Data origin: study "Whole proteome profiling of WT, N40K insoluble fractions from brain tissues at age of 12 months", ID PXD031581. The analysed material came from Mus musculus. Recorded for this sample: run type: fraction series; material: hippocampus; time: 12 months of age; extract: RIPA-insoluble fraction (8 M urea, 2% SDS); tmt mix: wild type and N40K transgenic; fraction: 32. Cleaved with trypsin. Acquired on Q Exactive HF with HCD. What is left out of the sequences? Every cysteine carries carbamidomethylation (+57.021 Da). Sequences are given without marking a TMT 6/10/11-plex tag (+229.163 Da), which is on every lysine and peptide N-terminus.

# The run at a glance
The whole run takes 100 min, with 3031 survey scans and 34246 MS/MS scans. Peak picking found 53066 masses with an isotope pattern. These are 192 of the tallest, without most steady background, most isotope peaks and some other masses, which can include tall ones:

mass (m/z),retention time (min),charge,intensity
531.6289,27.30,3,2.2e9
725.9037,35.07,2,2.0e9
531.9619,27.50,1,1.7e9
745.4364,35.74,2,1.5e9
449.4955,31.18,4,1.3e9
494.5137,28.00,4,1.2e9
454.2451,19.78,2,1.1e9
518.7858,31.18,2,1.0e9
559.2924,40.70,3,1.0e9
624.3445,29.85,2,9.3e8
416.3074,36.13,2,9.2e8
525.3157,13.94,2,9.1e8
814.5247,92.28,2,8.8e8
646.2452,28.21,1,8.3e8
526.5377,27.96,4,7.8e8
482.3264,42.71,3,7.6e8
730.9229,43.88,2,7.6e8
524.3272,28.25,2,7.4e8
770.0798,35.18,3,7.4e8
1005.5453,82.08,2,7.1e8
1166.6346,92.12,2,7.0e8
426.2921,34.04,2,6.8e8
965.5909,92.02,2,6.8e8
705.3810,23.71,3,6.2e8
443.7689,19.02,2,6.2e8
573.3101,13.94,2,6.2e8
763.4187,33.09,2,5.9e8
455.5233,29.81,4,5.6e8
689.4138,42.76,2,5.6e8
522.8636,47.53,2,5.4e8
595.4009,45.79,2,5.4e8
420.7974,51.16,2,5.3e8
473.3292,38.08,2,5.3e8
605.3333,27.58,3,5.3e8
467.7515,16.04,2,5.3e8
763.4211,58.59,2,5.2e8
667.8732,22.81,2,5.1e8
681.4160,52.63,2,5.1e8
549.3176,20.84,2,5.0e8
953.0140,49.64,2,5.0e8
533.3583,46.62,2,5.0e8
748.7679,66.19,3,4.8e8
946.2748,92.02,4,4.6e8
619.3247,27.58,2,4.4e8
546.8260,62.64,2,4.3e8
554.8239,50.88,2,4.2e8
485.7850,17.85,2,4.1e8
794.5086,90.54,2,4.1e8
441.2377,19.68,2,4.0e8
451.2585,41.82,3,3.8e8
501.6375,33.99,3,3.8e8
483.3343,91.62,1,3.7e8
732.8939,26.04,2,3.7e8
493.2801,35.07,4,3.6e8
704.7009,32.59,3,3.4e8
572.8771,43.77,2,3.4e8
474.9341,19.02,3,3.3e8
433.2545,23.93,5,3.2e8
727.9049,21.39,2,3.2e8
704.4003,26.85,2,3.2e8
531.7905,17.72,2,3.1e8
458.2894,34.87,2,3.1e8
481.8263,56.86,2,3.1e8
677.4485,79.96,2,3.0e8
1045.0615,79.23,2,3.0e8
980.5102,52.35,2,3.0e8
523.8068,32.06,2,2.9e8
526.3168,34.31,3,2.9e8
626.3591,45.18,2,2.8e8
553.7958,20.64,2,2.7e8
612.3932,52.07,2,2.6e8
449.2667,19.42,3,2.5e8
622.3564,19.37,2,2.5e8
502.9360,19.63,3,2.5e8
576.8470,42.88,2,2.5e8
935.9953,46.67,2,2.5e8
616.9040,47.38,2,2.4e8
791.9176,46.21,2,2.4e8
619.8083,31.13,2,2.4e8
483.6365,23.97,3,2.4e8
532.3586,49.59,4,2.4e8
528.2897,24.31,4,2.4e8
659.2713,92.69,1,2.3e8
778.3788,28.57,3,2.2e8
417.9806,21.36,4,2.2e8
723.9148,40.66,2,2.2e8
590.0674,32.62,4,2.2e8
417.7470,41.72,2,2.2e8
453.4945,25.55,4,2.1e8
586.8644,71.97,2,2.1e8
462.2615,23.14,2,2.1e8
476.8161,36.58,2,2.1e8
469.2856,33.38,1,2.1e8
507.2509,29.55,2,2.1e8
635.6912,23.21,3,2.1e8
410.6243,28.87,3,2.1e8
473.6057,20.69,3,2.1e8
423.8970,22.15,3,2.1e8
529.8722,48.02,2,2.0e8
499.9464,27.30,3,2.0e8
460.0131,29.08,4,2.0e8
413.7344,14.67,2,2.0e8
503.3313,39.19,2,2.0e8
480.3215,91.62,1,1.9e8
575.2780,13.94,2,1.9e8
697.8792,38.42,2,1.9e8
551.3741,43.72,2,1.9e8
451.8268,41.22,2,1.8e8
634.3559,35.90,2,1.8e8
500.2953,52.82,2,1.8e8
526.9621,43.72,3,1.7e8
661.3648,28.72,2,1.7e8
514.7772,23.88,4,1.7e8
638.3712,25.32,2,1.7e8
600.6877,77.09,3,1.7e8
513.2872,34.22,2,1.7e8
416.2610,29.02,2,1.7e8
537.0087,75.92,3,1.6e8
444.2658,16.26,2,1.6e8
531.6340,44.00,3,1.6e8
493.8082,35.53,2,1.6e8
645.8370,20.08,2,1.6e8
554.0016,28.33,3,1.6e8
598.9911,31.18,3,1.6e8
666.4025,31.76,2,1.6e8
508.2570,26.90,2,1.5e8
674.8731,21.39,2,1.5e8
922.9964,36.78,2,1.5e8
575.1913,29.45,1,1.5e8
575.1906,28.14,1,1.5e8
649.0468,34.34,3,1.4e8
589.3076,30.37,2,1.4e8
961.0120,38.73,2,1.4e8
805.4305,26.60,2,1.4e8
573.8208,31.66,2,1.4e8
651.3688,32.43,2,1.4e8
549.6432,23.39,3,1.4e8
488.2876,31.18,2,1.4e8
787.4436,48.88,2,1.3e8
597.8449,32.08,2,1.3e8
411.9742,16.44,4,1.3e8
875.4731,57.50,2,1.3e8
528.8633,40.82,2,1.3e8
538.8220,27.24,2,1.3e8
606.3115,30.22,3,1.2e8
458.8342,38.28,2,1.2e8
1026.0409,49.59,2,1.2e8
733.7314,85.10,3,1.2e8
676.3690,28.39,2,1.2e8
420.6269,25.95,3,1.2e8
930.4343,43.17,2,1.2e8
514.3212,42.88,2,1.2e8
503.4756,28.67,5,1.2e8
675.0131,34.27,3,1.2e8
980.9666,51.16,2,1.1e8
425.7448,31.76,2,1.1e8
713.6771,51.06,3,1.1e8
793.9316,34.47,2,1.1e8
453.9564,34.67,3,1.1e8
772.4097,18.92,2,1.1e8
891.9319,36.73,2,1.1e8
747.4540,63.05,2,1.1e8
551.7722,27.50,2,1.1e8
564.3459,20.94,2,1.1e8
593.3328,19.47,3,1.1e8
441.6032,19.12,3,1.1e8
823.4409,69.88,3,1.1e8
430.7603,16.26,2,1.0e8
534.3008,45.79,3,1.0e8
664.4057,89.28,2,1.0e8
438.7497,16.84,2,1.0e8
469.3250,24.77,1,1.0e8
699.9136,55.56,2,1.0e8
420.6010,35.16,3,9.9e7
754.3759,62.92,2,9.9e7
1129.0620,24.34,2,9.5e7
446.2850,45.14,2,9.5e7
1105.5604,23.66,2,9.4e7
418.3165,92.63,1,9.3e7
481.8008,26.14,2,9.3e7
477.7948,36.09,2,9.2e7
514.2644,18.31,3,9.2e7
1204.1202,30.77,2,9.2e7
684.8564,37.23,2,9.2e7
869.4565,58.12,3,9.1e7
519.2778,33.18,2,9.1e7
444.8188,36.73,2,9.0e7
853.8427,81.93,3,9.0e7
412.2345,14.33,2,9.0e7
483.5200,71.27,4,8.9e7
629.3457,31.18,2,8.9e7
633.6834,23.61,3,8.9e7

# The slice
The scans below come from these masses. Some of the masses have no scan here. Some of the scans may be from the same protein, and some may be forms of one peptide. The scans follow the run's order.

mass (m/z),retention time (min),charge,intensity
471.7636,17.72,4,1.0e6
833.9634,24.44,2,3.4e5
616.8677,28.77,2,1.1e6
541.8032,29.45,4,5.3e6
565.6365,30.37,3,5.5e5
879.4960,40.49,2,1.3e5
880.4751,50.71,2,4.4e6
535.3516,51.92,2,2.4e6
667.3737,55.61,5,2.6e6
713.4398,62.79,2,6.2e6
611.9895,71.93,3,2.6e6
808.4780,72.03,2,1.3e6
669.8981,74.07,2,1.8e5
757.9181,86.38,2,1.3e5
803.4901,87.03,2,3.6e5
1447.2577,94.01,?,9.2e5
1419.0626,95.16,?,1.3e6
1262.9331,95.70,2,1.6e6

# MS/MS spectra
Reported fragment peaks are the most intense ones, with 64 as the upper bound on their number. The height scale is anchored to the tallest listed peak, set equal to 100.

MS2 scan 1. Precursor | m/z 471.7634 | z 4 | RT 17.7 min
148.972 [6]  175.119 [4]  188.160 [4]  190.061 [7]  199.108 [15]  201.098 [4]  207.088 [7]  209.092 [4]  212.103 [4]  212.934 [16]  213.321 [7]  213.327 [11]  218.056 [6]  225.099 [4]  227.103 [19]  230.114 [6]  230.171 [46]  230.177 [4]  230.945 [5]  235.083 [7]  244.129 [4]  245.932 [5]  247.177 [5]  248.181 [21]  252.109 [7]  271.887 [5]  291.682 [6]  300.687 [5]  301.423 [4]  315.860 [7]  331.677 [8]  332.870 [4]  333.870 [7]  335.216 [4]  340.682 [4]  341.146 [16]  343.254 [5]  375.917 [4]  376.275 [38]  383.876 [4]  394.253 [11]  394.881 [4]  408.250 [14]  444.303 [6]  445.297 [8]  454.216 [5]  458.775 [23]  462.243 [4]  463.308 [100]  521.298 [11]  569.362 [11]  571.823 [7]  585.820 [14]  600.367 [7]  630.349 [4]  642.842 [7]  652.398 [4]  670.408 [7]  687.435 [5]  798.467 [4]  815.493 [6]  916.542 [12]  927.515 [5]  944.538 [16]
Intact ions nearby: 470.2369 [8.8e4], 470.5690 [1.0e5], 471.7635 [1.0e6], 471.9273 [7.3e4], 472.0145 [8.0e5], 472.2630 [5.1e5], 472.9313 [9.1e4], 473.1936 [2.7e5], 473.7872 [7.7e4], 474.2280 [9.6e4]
Sequence: RTVTQEPENHSK
Posterior probability: 0.99
Protein: ATP-binding cassette sub-family D member 2 (Abcd2, Q61285)
Peak annotations:
| m/z | ion |
|---|---|
| 199.108 | internal-EP-28 |
| 207.088 | internal-HS-18 |
| 209.092 | internal-EP-18 |
| 212.103 | internal-TQ-18 |
| 225.099 | internal-HS |
| 227.103 | internal-EP |
| 230.114 | internal-TQ |
| 230.171 | cleaved tag |
| 252.109 | internal-NH |
| 291.682 | y3-18^2 |
| 300.687 | y3^2 |
| 335.216 | b4-18^2 |
| 341.146 | internal-PEN |
| 376.275 | y1 |
| 408.250 | b5^2 |
| 445.297 | y2-18 |
| 462.243 | y6-17^2 |
| 463.308 | y2 |
| 521.298 | b7^2 |
| 569.362 | b3-17 |
| 585.820 | b8^2 |
| 600.367 | y3 |
| 642.842 | b9^2 |
| 670.408 | b4-17 |
| 687.435 | b4 |
| 798.467 | b5-17 |
| 815.493 | b5 |
| 916.542 | a6 |
| 927.515 | b6-17 |
| 944.538 | b6 |

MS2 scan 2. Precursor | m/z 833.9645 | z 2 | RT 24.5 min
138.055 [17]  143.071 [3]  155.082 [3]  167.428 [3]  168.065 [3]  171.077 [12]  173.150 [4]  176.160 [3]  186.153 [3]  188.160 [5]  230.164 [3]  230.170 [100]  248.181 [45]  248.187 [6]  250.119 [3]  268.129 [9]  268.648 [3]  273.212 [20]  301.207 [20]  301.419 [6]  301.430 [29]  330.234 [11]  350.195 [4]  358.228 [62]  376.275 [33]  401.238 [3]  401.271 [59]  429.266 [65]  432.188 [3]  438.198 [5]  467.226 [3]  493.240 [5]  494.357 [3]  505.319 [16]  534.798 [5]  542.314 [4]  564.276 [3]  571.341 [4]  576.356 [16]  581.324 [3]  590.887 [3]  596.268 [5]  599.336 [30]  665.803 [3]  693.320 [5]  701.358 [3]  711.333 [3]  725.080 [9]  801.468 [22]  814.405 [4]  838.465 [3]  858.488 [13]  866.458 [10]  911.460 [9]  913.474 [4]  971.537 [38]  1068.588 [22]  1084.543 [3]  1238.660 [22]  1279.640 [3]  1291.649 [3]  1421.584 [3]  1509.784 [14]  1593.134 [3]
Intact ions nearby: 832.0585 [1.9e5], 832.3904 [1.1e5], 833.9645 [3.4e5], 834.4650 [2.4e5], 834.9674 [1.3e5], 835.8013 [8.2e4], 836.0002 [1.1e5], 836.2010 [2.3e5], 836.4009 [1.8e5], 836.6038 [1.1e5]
Sequence: AGAP[+15.9949]GPP[+15.9949]GPQAEK
Posterior probability: 0.75
Could also be: anything else (0.25)
Protein: Collagen alpha-1(XVI) chain (Col16a1, Q8BLX7), if the peptide is right
Peak annotations:
| m/z | ion |
|---|---|
| 155.082 | internal-GP |
| 171.077 | internal-P[+15.9949]G |
| 230.170 | cleaved tag |
| 268.129 | internal-P[+15.9949]GP |
| 273.212 | a1 |
| 301.207 | b1 |
| 330.234 | a2 |
| 358.228 | b2 |
| 376.275 | y1 |
| 401.271 | a3 |
| 429.266 | b3 |
| 438.198 | internal-P[+15.9949]GPP[+15.9949]G |
| 467.226 | internal-P[+15.9949]GPQA |
| 493.240 | internal-PP[+15.9949]GPQ |
| 505.319 | y2 |
| 534.798 | y8^2 |
| 542.314 | b4 |
| 564.276 | internal-PP[+15.9949]GPQA |
| 571.341 | a5 |
| 576.356 | y3 |
| 581.324 | b5-18 |
| 596.268 | internal-P[+15.9949]GPQAE |
| 599.336 | b5 |
| 801.468 | y5 |
| 838.465 | a8 |
| 858.488 | y6 |
| 866.458 | b8 |
| 971.537 | y7 |
| 1068.588 | y8 |
| 1238.660 | y10 |
| 1291.649 | b12 |

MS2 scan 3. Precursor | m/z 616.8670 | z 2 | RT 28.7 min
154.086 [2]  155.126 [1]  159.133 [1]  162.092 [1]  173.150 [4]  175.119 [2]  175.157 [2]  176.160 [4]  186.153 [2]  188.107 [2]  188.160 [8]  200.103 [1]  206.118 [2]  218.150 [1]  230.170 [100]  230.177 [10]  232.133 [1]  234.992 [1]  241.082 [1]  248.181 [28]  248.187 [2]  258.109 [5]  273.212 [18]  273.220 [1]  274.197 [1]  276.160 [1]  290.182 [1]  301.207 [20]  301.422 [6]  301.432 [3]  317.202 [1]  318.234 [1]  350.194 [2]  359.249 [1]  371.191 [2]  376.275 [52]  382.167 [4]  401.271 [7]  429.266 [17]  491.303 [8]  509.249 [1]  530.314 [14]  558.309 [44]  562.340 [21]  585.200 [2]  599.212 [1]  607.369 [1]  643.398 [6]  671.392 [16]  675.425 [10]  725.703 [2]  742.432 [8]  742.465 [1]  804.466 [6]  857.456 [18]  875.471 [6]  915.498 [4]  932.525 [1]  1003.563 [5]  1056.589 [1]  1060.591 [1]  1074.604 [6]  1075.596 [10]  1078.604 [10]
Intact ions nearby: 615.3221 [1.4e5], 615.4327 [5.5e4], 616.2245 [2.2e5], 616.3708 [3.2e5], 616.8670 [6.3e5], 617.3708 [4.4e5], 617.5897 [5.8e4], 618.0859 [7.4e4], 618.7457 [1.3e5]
Sequence: AQEIADK
Posterior probability: 0.99
Protein: Astrotactin-1 (Astn1, Q61137)
Peak annotations:
| m/z | ion |
|---|---|
| 230.170 | cleaved tag |
| 258.109 | internal-QE |
| 273.212 | a1 |
| 301.207 | b1 |
| 359.249 | y1-17 |
| 371.191 | internal-QEI |
| 376.275 | y1 |
| 401.271 | a2 |
| 429.266 | b2 |
| 491.303 | y2 |
| 530.314 | a3 |
| 558.309 | b3 |
| 562.340 | y3 |
| 643.398 | a4 |
| 671.392 | b4 |
| 675.425 | y4 |
| 742.432 | b5 |
| 804.466 | y5 |
| 857.456 | b6 |
| 915.498 | y6-17 |
| 932.525 | y6 |

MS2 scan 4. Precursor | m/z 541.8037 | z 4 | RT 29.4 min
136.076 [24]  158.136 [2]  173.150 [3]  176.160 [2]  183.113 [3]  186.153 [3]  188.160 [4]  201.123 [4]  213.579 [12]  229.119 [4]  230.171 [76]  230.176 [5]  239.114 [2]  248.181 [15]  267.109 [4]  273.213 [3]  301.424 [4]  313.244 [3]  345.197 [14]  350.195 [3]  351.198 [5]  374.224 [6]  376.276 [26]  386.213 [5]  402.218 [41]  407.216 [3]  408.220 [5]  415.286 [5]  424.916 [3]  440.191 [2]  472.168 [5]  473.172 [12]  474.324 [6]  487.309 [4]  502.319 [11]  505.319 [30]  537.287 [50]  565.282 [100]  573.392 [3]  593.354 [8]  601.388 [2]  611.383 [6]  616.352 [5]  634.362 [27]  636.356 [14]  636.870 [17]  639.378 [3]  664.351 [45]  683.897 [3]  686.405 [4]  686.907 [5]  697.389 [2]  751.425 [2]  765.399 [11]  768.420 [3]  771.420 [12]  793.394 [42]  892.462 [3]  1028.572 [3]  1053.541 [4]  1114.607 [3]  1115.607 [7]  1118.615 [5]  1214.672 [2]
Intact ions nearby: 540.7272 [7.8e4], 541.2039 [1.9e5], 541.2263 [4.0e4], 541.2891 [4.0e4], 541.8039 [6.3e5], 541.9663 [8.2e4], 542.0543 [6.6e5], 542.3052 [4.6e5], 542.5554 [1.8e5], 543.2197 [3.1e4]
Sequence: DGYVEVSGKHEEK
Posterior probability: 0.99
Protein: Heat shock protein beta-8 (Hspb8, Q9JK92)
Peak annotations:
| m/z | ion |
|---|---|
| 136.076 | imm. Y |
| 201.123 | internal-VE-28 |
| 229.119 | internal-VE |
| 230.171 | cleaved tag |
| 239.114 | internal-HE-28 |
| 267.109 | internal-HE |
| 345.197 | b1 |
| 374.224 | a2 |
| 376.276 | y1 |
| 386.213 | y4^2 |
| 402.218 | b2 |
| 415.286 | internal-GK |
| 424.916 | y7^3 |
| 487.309 | y2-18 |
| 502.319 | internal-SGK |
| 505.319 | y2 |
| 537.287 | a3 |
| 565.282 | b3 |
| 593.354 | y6^2 |
| 601.388 | internal-VSGK |
| 616.352 | y3-18 |
| 634.362 | y3 |
| 636.356 | a4 |
| 636.870 | y7^2 |
| 639.378 | internal-SGKH |
| 664.351 | b4 |
| 686.405 | y8^2 |
| 686.907 | y8^2+i |
| 697.389 | b9^2 |
| 765.399 | a5 |
| 771.420 | y4 |
| 793.394 | b5 |
| 892.462 | b6 |

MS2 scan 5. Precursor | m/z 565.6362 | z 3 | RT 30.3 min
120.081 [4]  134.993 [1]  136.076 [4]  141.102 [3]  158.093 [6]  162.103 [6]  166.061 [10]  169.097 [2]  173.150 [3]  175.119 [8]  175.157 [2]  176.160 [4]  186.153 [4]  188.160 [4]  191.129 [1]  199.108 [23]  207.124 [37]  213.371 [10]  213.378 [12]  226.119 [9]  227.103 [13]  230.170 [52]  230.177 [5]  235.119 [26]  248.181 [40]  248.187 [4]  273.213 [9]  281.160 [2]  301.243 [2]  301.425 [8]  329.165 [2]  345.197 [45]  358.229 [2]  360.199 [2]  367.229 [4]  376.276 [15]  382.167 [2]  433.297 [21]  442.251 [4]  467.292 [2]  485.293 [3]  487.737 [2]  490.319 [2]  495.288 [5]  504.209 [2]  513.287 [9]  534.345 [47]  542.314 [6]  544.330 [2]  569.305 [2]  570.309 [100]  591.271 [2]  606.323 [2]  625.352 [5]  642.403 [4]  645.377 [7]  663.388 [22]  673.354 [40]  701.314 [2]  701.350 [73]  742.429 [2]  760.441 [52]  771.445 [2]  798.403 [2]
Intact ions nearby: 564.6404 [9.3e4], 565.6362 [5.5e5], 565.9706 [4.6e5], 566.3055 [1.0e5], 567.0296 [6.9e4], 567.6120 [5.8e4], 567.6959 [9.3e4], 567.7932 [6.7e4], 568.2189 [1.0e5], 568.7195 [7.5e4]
Sequence: DPAGMPHPETGK
Posterior probability: 0.99
Protein: Bifunctional 3'-phosphoadenosine 5'-phosphosulfate synthase 1 (Papss1, Q60967)
Peak annotations:
| m/z | ion |
|---|---|
| 141.102 | internal-PA-28 |
| 169.097 | internal-PA |
| 199.108 | internal-PE-28 |
| 207.124 | internal-PH-28 |
| 226.119 | internal-PAG |
| 227.103 | internal-PE |
| 230.170 | cleaved tag |
| 235.119 | internal-PH |
| 345.197 | b1 |
| 376.276 | y1 |
| 433.297 | y2 |
| 442.251 | b2 |
| 485.293 | a3 |
| 513.287 | b3 |
| 534.345 | y3 |
| 542.314 | a4 |
| 570.309 | b4 |
| 591.271 | internal-PAGMPH |
| 645.377 | y4-18 |
| 663.388 | y4 |
| 673.354 | a5 |
| 701.350 | b5 |
| 742.429 | y5-18 |
| 760.441 | y5 |
| 798.403 | b6 |

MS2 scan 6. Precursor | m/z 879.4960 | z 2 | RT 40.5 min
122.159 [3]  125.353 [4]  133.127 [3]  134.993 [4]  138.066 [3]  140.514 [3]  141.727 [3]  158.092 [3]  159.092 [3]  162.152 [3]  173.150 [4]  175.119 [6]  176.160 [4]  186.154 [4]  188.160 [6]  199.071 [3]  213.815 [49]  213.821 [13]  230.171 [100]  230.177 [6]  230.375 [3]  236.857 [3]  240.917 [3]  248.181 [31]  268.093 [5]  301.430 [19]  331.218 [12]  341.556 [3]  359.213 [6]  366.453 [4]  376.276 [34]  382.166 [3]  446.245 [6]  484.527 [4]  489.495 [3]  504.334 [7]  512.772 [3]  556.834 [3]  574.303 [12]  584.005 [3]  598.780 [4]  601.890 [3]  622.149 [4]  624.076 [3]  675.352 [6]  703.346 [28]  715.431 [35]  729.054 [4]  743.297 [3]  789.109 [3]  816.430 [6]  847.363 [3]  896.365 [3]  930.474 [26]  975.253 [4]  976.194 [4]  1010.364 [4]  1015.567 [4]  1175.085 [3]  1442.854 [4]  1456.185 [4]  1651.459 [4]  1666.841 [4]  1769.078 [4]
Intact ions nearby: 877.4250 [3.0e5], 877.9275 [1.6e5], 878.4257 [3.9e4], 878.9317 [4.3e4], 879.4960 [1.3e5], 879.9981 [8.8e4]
Sequence: ESQEINLPNQK
Posterior probability: 0.99
Protein: DBF4-type zinc finger-containing protein 2 homolog (Zdbf2, Q5SS00)
Peak annotations:
| m/z | ion |
|---|---|
| 230.171 | cleaved tag |
| 331.218 | a1 |
| 359.213 | b1 |
| 376.276 | y1 |
| 446.245 | b2 |
| 504.334 | y2 |
| 574.303 | b3 |
| 675.352 | a4 |
| 703.346 | b4 |
| 715.431 | y4 |
| 816.430 | b5 |
| 930.474 | b6 |

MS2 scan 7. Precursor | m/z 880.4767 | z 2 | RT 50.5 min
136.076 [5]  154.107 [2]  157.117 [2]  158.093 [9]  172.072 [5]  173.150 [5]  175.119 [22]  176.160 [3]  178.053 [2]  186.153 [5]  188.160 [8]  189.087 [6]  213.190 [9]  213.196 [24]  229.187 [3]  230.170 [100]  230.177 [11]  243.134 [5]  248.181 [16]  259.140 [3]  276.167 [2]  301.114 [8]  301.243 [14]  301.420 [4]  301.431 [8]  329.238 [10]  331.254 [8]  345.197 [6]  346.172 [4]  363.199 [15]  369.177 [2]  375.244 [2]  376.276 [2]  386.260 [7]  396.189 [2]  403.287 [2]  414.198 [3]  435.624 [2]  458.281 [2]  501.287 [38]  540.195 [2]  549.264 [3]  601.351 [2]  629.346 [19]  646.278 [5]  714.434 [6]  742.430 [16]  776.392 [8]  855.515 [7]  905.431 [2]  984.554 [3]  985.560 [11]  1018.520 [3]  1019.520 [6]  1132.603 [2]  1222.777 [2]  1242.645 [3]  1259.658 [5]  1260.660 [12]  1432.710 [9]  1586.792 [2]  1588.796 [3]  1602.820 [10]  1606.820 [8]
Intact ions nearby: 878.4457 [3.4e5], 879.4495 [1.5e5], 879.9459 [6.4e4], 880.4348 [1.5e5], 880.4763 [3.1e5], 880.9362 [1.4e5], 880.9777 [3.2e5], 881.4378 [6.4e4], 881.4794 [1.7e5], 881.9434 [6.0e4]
Sequence: VGDQIIEINGESTR
Posterior probability: 0.99
Protein: Membrane-associated guanylate kinase, WW and PDZ domain-containing protein 2 (Magi2, Q9WVQ1)
Peak annotations:
| m/z | ion |
|---|---|
| 158.093 | y1-17 |
| 175.119 | y1 |
| 230.170 | cleaved tag |
| 259.140 | y2-17 |
| 276.167 | y2 |
| 301.114 | internal-GDQ |
| 301.243 | a1 |
| 329.238 | b1 |
| 346.172 | y3-17 |
| 363.199 | y3 |
| 386.260 | b2 |
| 414.198 | internal-GDQI |
| 501.287 | b3 |
| 549.264 | y5 |
| 601.351 | a4 |
| 629.346 | b4 |
| 646.278 | y6-17 |
| 714.434 | a5 |
| 742.430 | b5 |
| 776.392 | y7 |
| 855.515 | b6 |
| 905.431 | y8 |
| 984.554 | b7 |
| 1018.520 | y9 |
| 1259.658 | y11 |

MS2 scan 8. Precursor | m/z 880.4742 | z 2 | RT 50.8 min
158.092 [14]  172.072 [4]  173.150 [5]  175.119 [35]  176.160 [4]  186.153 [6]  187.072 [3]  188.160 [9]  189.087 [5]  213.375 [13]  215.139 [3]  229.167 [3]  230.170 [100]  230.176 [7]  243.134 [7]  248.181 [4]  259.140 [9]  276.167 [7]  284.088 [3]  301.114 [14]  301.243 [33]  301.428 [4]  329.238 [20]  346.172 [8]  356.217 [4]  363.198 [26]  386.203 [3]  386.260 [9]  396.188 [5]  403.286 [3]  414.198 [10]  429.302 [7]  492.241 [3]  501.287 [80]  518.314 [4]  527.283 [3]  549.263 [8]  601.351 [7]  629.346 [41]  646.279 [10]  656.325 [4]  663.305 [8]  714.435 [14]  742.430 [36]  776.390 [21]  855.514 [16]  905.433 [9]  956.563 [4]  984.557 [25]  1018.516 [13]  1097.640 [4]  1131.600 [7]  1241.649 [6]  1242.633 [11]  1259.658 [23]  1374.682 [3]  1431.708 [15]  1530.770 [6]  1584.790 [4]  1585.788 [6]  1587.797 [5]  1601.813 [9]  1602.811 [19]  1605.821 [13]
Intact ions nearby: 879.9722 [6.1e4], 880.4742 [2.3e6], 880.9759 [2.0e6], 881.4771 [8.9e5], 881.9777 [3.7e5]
The same precursor as scan 7 and at about the same time. The peaks in common include that scan's y1, y2, y3, y5, y7, y8, y9 and y11.
Sequence: VGDQIIEINGESTR
Posterior probability: 0.99
Protein: Membrane-associated guanylate kinase, WW and PDZ domain-containing protein 2 (Magi2, Q9WVQ1)
Peak annotations:
| m/z | ion |
|---|---|
| 158.092 | y1-17 |
| 172.072 | internal-NG |
| 175.119 | y1 |
| 187.072 | internal-GE |
| 189.087 | internal-ST |
| 215.139 | internal-IE-28 |
| 230.170 | cleaved tag |
| 243.134 | internal-IE |
| 259.140 | y2-17 |
| 276.167 | y2 |
| 301.114 | internal-GDQ |
| 301.243 | a1 |
| 329.238 | b1 |
| 346.172 | y3-17 |
| 356.217 | internal-IIE |
| 363.198 | y3 |
| 386.260 | b2 |
| 414.198 | internal-GDQI |
| 492.241 | y4 |
| 501.287 | b3 |
| 549.263 | y5 |
| 601.351 | a4 |
| 629.346 | b4 |
| 646.279 | y6-17 |
| 663.305 | y6 |
| 714.435 | a5 |
| 742.430 | b5 |
| 776.390 | y7 |
| 855.514 | b6 |
| 905.433 | y8 |
| 956.563 | a7 |
| 984.557 | b7 |
| 1018.516 | y9 |
| 1097.640 | b8 |
| 1131.600 | y10 |
| 1241.649 | y11-18 |
| 1242.633 | y11-17 |
| 1259.658 | y11 |
| 1374.682 | y12 |
| 1431.708 | y13 |

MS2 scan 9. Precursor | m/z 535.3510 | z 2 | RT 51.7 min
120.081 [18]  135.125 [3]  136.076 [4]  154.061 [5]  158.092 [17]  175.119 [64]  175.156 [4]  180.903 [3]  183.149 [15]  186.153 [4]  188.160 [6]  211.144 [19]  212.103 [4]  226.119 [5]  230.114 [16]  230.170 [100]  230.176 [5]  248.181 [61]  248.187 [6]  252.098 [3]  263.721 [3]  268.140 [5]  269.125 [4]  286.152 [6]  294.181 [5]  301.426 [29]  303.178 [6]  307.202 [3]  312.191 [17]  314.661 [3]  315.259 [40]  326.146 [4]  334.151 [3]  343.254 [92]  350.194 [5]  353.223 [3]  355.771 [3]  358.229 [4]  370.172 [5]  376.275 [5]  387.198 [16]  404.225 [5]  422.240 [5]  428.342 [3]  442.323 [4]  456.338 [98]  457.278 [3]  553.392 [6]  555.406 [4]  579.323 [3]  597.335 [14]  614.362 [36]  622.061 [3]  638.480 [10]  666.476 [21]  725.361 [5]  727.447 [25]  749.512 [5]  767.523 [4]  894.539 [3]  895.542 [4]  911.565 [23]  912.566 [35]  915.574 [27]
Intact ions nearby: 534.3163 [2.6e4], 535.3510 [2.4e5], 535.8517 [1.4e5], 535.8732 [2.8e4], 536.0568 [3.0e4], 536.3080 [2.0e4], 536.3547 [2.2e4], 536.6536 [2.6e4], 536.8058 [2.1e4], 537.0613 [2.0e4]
Sequence: LLPLTQR
Posterior probability: 0.85
Could also be: ILPITQR (0.10)
Leucine and isoleucine cannot be told apart here.
Protein: Mitochondrial uncoupling protein 4 (Slc25a27, Q9D6D0) (or a close relative)
Peak annotations (best match):
| m/z | ion |
|---|---|
| 158.092 | y1-17 |
| 175.119 | y1 |
| 183.149 | internal-LP-28 |
| 211.144 | internal-LP |
| 212.103 | internal-TQ-18 |
| 230.114 | internal-TQ |
| 230.170 | cleaved tag |
| 286.152 | y2-17 |
| 294.181 | internal-PLT-18 |
| 303.178 | y2 |
| 312.191 | internal-PLT |
| 315.259 | a1 |
| 343.254 | b1 |
| 387.198 | y3-17 |
| 404.225 | y3 |
| 428.342 | a2 |
| 456.338 | b2 |
| 553.392 | b3 |
| 597.335 | y5-17 |
| 614.362 | y5 |
| 638.480 | a4 |
| 666.476 | b4 |
| 727.447 | y6 |
| 749.512 | b5-18 |
| 767.523 | b5 |

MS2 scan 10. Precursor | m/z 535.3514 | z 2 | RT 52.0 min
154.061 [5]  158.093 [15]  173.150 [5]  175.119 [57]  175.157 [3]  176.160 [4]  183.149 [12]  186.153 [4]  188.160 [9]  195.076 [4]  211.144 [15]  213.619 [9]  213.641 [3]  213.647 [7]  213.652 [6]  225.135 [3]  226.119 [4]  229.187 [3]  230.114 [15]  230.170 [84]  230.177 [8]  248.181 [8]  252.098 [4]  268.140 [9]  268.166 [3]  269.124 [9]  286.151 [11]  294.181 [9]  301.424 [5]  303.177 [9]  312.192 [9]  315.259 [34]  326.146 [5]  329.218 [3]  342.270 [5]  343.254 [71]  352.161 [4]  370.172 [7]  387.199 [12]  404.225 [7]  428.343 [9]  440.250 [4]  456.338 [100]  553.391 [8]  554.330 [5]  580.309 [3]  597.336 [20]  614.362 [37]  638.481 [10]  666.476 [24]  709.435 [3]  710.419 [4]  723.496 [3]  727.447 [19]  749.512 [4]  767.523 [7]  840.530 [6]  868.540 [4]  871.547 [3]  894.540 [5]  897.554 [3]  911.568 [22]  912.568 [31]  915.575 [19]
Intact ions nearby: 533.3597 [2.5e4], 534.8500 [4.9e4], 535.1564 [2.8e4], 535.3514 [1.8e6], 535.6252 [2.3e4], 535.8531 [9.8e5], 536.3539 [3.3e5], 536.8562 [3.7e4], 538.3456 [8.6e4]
Same precursor as scan 9 and at about the same time. Recurring here: scan 9's b3, b4, b5, y1, y2, y3, y5 and y6.
Sequence: LLPLTQR
Posterior probability: 0.85
Could also be: ILPITQR (0.10)
Leucine and isoleucine cannot be told apart here.
Protein: Mitochondrial uncoupling protein 4 (Slc25a27, Q9D6D0) (or a close relative)
Peak annotations (best match):
| m/z | ion |
|---|---|
| 158.093 | y1-17 |
| 175.119 | y1 |
| 183.149 | internal-LP-28 |
| 211.144 | internal-LP |
| 230.114 | internal-TQ |
| 230.170 | cleaved tag |
| 286.151 | y2-17 |
| 294.181 | internal-PLT-18 |
| 303.177 | y2 |
| 312.192 | internal-PLT |
| 315.259 | a1 |
| 343.254 | b1 |
| 387.199 | y3-17 |
| 404.225 | y3 |
| 428.343 | a2 |
| 440.250 | internal-PLTQ |
| 456.338 | b2 |
| 553.391 | b3 |
| 597.336 | y5-17 |
| 614.362 | y5 |
| 638.481 | a4 |
| 666.476 | b4 |
| 709.435 | y6-18 |
| 710.419 | y6-17 |
| 727.447 | y6 |
| 749.512 | b5-18 |
| 767.523 | b5 |

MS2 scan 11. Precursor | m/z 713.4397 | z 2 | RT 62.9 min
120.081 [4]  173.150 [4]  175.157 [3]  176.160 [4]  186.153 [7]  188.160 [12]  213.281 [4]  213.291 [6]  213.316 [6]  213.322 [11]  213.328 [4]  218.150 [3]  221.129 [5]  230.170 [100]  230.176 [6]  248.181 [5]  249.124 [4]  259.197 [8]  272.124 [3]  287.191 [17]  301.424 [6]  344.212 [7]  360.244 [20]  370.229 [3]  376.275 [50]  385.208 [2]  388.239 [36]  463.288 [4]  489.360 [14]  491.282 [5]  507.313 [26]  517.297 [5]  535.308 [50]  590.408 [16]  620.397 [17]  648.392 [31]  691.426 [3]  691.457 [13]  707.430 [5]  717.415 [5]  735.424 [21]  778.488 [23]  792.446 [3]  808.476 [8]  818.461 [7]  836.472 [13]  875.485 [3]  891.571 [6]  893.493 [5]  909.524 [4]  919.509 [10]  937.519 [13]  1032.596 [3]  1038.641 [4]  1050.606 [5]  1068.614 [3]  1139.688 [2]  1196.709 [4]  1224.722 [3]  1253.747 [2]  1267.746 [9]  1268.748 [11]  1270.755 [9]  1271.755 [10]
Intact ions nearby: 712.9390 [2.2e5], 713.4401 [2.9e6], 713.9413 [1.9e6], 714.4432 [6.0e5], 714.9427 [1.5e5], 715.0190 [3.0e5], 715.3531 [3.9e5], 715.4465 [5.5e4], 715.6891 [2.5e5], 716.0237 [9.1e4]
Sequence: GTFLSTTLK
Posterior probability: 0.99
Protein: Membrane-associated guanylate kinase, WW and PDZ domain-containing protein 2 (Magi2, Q9WVQ1)
Peak annotations:
| m/z | ion |
|---|---|
| 120.081 | imm. F |
| 221.129 | internal-TF-28 |
| 230.170 | cleaved tag |
| 249.124 | internal-TF |
| 259.197 | a1 |
| 287.191 | b1 |
| 360.244 | a2 |
| 370.229 | b2-18 |
| 376.275 | y1 |
| 388.239 | b2 |
| 489.360 | y2 |
| 507.313 | a3 |
| 517.297 | b3-18 |
| 535.308 | b3 |
| 590.408 | y3 |
| 620.397 | a4 |
| 648.392 | b4 |
| 691.457 | y4 |
| 707.430 | a5 |
| 717.415 | b5-18 |
| 735.424 | b5 |
| 778.488 | y5 |
| 808.476 | a6 |
| 818.461 | b6-18 |
| 836.472 | b6 |
| 891.571 | y6 |
| 909.524 | a7 |
| 919.509 | b7-18 |
| 937.519 | b7 |
| 1032.596 | b8-18 |
| 1038.641 | y7 |
| 1050.606 | b8 |
| 1139.688 | y8 |

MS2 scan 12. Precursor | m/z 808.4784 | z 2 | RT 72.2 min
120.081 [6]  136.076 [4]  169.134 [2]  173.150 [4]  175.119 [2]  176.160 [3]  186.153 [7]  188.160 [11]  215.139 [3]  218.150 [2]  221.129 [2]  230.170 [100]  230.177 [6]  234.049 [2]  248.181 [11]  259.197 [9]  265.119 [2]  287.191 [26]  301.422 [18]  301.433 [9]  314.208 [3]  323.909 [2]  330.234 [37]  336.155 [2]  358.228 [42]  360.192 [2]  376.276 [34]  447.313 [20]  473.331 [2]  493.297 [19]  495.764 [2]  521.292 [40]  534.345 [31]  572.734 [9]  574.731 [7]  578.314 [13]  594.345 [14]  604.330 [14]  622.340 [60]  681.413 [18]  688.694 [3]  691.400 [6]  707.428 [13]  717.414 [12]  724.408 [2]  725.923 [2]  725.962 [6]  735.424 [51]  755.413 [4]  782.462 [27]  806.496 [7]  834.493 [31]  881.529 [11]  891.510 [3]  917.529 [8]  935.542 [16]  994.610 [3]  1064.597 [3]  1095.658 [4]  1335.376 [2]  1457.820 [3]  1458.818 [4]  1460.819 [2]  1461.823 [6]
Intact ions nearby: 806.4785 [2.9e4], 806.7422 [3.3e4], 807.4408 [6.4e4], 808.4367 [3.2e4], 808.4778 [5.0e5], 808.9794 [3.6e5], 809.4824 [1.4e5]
Sequence: GAYTLVTFSAK
Posterior probability: 0.99
Protein: Lysosomal alpha-glucosidase (Gaa, P70699)
Peak annotations:
| m/z | ion |
|---|---|
| 120.081 | imm. F |
| 136.076 | imm. Y |
| 215.139 | internal-TL |
| 230.170 | cleaved tag |
| 259.197 | a1 |
| 265.119 | internal-YT |
| 287.191 | b1 |
| 314.208 | internal-TLV |
| 330.234 | a2 |
| 336.155 | internal-AYT |
| 358.228 | b2 |
| 376.276 | y1 |
| 447.313 | y2 |
| 493.297 | a3 |
| 521.292 | b3 |
| 534.345 | y3 |
| 594.345 | a4 |
| 604.330 | b4-18 |
| 622.340 | b4 |
| 681.413 | y4 |
| 707.428 | a5 |
| 717.414 | b5-18 |
| 735.424 | b5 |
| 782.462 | y5 |
| 806.496 | a6 |
| 834.493 | b6 |
| 881.529 | y6 |
| 917.529 | b7-18 |
| 935.542 | b7 |
| 994.610 | y7 |
| 1064.597 | b8-18 |
| 1095.658 | y8 |

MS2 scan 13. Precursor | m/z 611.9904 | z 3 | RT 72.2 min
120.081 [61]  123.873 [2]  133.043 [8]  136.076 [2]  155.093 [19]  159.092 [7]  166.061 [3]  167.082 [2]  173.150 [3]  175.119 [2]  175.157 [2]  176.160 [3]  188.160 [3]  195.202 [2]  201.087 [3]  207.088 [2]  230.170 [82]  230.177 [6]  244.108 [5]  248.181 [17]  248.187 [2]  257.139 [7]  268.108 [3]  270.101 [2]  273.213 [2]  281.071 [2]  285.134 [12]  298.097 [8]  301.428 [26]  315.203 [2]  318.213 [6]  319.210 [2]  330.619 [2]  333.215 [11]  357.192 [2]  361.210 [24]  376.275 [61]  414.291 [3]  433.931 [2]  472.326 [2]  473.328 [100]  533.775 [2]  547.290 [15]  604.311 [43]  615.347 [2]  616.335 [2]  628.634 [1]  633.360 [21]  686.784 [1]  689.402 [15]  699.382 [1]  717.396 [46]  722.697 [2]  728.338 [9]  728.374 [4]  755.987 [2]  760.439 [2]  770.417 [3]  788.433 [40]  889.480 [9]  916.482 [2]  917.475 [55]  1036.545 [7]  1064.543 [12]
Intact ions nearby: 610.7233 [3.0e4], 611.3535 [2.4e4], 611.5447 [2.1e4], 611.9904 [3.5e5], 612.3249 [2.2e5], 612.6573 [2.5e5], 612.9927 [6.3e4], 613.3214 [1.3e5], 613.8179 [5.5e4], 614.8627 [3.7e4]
Sequence: MWGLAEFHCPK
Posterior probability: 0.99
Protein: Shiftless antiviral inhibitor of ribosomal frameshifting protein homolog (Shfl, Q8CAK3)
Peak annotations:
| m/z | ion |
|---|---|
| 120.081 | imm. F |
| 133.043 | imm. C(cam) |
| 159.092 | imm. W |
| 201.087 | internal-AE |
| 230.170 | cleaved tag |
| 244.108 | internal-WG |
| 257.139 | internal-FH-28 |
| 270.101 | internal-HC-28 |
| 285.134 | internal-FH |
| 298.097 | internal-HC |
| 333.215 | a1 |
| 357.192 | internal-WGL |
| 361.210 | b1 |
| 376.275 | y1 |
| 473.328 | y2 |
| 547.290 | b2 |
| 604.311 | b3 |
| 615.347 | y3-18 |
| 616.335 | y3-17 |
| 633.360 | y3 |
| 689.402 | a4 |
| 699.382 | b4-18 |
| 717.396 | b4 |
| 728.374 | y10-18^2 |
| 760.439 | a5 |
| 770.417 | y4 |
| 788.433 | b5 |
| 889.480 | a6 |
| 917.475 | b6 |
| 1036.545 | a7 |
| 1064.543 | b7 |

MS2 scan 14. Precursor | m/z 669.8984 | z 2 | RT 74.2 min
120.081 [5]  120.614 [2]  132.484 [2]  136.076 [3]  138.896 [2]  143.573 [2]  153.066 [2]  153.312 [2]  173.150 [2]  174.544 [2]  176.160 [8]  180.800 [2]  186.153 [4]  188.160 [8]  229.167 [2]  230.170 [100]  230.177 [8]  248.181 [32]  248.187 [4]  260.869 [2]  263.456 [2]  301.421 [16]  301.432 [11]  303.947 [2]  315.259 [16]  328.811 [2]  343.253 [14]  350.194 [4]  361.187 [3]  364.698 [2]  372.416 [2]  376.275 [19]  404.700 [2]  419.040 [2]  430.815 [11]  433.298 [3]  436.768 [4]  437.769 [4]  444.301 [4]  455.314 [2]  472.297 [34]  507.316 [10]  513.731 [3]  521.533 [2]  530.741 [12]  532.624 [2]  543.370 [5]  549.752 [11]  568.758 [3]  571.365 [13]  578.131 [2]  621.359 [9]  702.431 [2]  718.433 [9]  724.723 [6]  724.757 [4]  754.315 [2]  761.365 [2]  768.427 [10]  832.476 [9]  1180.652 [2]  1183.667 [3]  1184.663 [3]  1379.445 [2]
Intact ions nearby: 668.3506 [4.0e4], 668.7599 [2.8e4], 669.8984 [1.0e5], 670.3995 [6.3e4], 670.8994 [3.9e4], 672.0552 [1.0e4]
Sequence: LEVFNMK
Posterior probability: 0.99
Protein: Golgi reassembly-stacking protein 1 (Gorasp1, Q91X51)
Peak annotations:
| m/z | ion |
|---|---|
| 120.081 | imm. F |
| 230.170 | cleaved tag |
| 315.259 | a1 |
| 343.253 | b1 |
| 361.187 | internal-VFN |
| 376.275 | y1 |
| 444.301 | a2 |
| 472.297 | b2 |
| 507.316 | y2 |
| 543.370 | a3 |
| 571.365 | b3 |
| 621.359 | y3 |
| 718.433 | b4 |
| 768.427 | y4 |
| 832.476 | b5 |

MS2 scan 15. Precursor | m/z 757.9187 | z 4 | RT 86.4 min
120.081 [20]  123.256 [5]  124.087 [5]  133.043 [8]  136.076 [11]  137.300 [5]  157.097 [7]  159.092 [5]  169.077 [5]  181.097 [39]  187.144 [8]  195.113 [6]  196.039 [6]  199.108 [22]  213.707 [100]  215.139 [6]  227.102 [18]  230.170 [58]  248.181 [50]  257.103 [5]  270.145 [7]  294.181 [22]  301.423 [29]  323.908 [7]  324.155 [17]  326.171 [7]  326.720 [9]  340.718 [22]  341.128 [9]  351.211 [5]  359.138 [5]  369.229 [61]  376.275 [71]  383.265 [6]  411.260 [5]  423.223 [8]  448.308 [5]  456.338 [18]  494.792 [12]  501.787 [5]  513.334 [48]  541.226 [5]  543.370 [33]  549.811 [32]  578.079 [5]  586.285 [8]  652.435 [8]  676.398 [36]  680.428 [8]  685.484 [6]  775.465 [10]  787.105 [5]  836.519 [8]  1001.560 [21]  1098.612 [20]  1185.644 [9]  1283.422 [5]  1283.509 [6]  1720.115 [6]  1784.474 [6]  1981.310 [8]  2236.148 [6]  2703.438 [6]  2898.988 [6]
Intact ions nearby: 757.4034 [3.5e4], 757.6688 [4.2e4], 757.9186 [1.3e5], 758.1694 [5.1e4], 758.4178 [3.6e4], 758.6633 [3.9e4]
Sequence: LLSHGVTSFCPTLVTSPPEVYHK picked at isotope +1
Posterior probability: 0.99
Protein: N-acetylglucosamine-6-phosphate deacetylase (Amdhd2, Q8JZV7)
Peak annotations:
| m/z | ion |
|---|---|
| 120.081 | imm. F |
| 133.043 | imm. C(cam) |
| 136.076 | imm. Y |
| 157.097 | internal-GV |
| 181.097 | internal-PT-18 |
| 187.144 | internal-TL-28 |
| 195.113 | internal-PP |
| 199.108 | internal-PT |
| 215.139 | internal-TL |
| 227.102 | internal-PE |
| 230.170 | cleaved tag |
| 324.155 | internal-PPE |
| 326.171 | internal-PEV |
| 340.718 | b4^2 |
| 341.128 | internal-CPT-18 |
| 359.138 | internal-CPT |
| 369.229 | b5^2 |
| 376.275 | y1 |
| 411.260 | internal-PTLV |
| 423.223 | internal-PPEV |
| 456.338 | b2 |
| 513.334 | y2 |
| 543.370 | b3 |
| 549.811 | y7^2 |
| 586.285 | internal-PPEVY |
| 652.435 | a4 |
| 676.398 | y3 |
| 680.428 | b4 |
| 775.465 | y4 |
| 836.519 | b6 |
| 1001.560 | y6 |
| 1098.612 | y7 |
| 1185.644 | y8 |

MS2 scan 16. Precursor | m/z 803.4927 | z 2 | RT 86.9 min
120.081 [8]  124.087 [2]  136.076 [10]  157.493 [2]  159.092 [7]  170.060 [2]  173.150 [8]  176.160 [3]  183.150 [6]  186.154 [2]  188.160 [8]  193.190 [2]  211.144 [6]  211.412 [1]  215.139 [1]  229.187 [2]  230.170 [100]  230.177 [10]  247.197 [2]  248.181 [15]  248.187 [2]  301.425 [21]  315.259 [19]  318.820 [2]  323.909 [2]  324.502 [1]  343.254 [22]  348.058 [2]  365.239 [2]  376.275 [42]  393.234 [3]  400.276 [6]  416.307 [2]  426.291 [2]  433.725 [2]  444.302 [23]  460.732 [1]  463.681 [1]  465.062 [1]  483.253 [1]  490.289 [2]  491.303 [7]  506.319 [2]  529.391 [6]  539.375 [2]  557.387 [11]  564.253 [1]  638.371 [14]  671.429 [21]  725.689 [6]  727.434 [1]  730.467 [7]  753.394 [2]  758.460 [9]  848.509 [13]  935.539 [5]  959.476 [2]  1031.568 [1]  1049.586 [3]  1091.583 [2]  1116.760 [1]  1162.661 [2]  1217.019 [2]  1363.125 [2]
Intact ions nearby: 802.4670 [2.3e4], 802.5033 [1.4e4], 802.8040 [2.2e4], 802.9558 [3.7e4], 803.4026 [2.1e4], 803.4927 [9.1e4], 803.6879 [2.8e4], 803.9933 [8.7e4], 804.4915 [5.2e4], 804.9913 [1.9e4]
Sequence: LTLNSPIFDK
Posterior probability: 0.90
Protein: Cyclin-dependent kinase 16 (Cdk16, Q04735)
Peak annotations:
| m/z | ion |
|---|---|
| 120.081 | imm. F |
| 183.150 | internal-PI-28 |
| 211.144 | internal-PI |
| 215.139 | internal-TL |
| 230.170 | cleaved tag |
| 315.259 | a1 |
| 343.254 | b1 |
| 376.275 | y1 |
| 416.307 | a2 |
| 426.291 | b2-18 |
| 444.302 | b2 |
| 491.303 | y2 |
| 529.391 | a3 |
| 539.375 | b3-18 |
| 557.387 | b3 |
| 638.371 | y3 |
| 671.429 | b4 |
| 730.467 | a5 |
| 758.460 | b5 |
| 848.509 | y5 |
| 935.539 | y6 |
| 1031.568 | y7-18 |
| 1049.586 | y7 |
| 1162.661 | y8 |

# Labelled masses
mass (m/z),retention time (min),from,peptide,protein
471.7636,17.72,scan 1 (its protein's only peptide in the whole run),RTVTQEPENHSK,Abcd2 (rests on one peptide)
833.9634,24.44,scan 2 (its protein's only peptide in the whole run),AGAP[+15.9949]GPP[+15.9949]GPQAEK (uncertain),"Col16a1, if the peptide is right (rests on one peptide)"
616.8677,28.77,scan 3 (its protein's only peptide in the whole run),AQEIADK,Astn1 (rests on one peptide)
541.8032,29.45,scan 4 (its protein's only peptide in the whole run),DGYVEVSGKHEEK,Hspb8 (rests on one peptide)
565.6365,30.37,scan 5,DPAGMPHPETGK,Papss1
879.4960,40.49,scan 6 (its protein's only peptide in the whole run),ESQEINLPNQK,Zdbf2 (rests on one peptide)
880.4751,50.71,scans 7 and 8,VGDQIIEINGESTR,Magi2
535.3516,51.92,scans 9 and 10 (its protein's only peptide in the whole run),LLPLTQR,Slc25a27 (or a close relative) (rests on one peptide)
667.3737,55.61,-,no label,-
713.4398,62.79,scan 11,GTFLSTTLK,Magi2
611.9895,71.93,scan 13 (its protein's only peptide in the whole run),MWGLAEFHCPK,Shfl (rests on one peptide)
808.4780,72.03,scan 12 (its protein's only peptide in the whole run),GAYTLVTFSAK,Gaa (rests on one peptide)
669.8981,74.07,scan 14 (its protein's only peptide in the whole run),LEVFNMK,Gorasp1 (rests on one peptide)
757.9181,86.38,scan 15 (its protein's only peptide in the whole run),LLSHGVTSFCPTLVTSPPEVYHK picked at isotope +1,Amdhd2 (rests on one peptide)
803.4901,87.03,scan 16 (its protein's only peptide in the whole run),LTLNSPIFDK,Cdk16 (rests on one peptide)
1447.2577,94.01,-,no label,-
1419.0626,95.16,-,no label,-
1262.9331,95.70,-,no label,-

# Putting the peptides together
- Scans 7, 8 and 11: 2 peptides of Membrane-associated guanylate kinase, WW and PDZ domain-containing protein 2 (Magi2, Q9WVQ1). These scans cover residues 421-429 and 1182-1195 of its 1275 residues.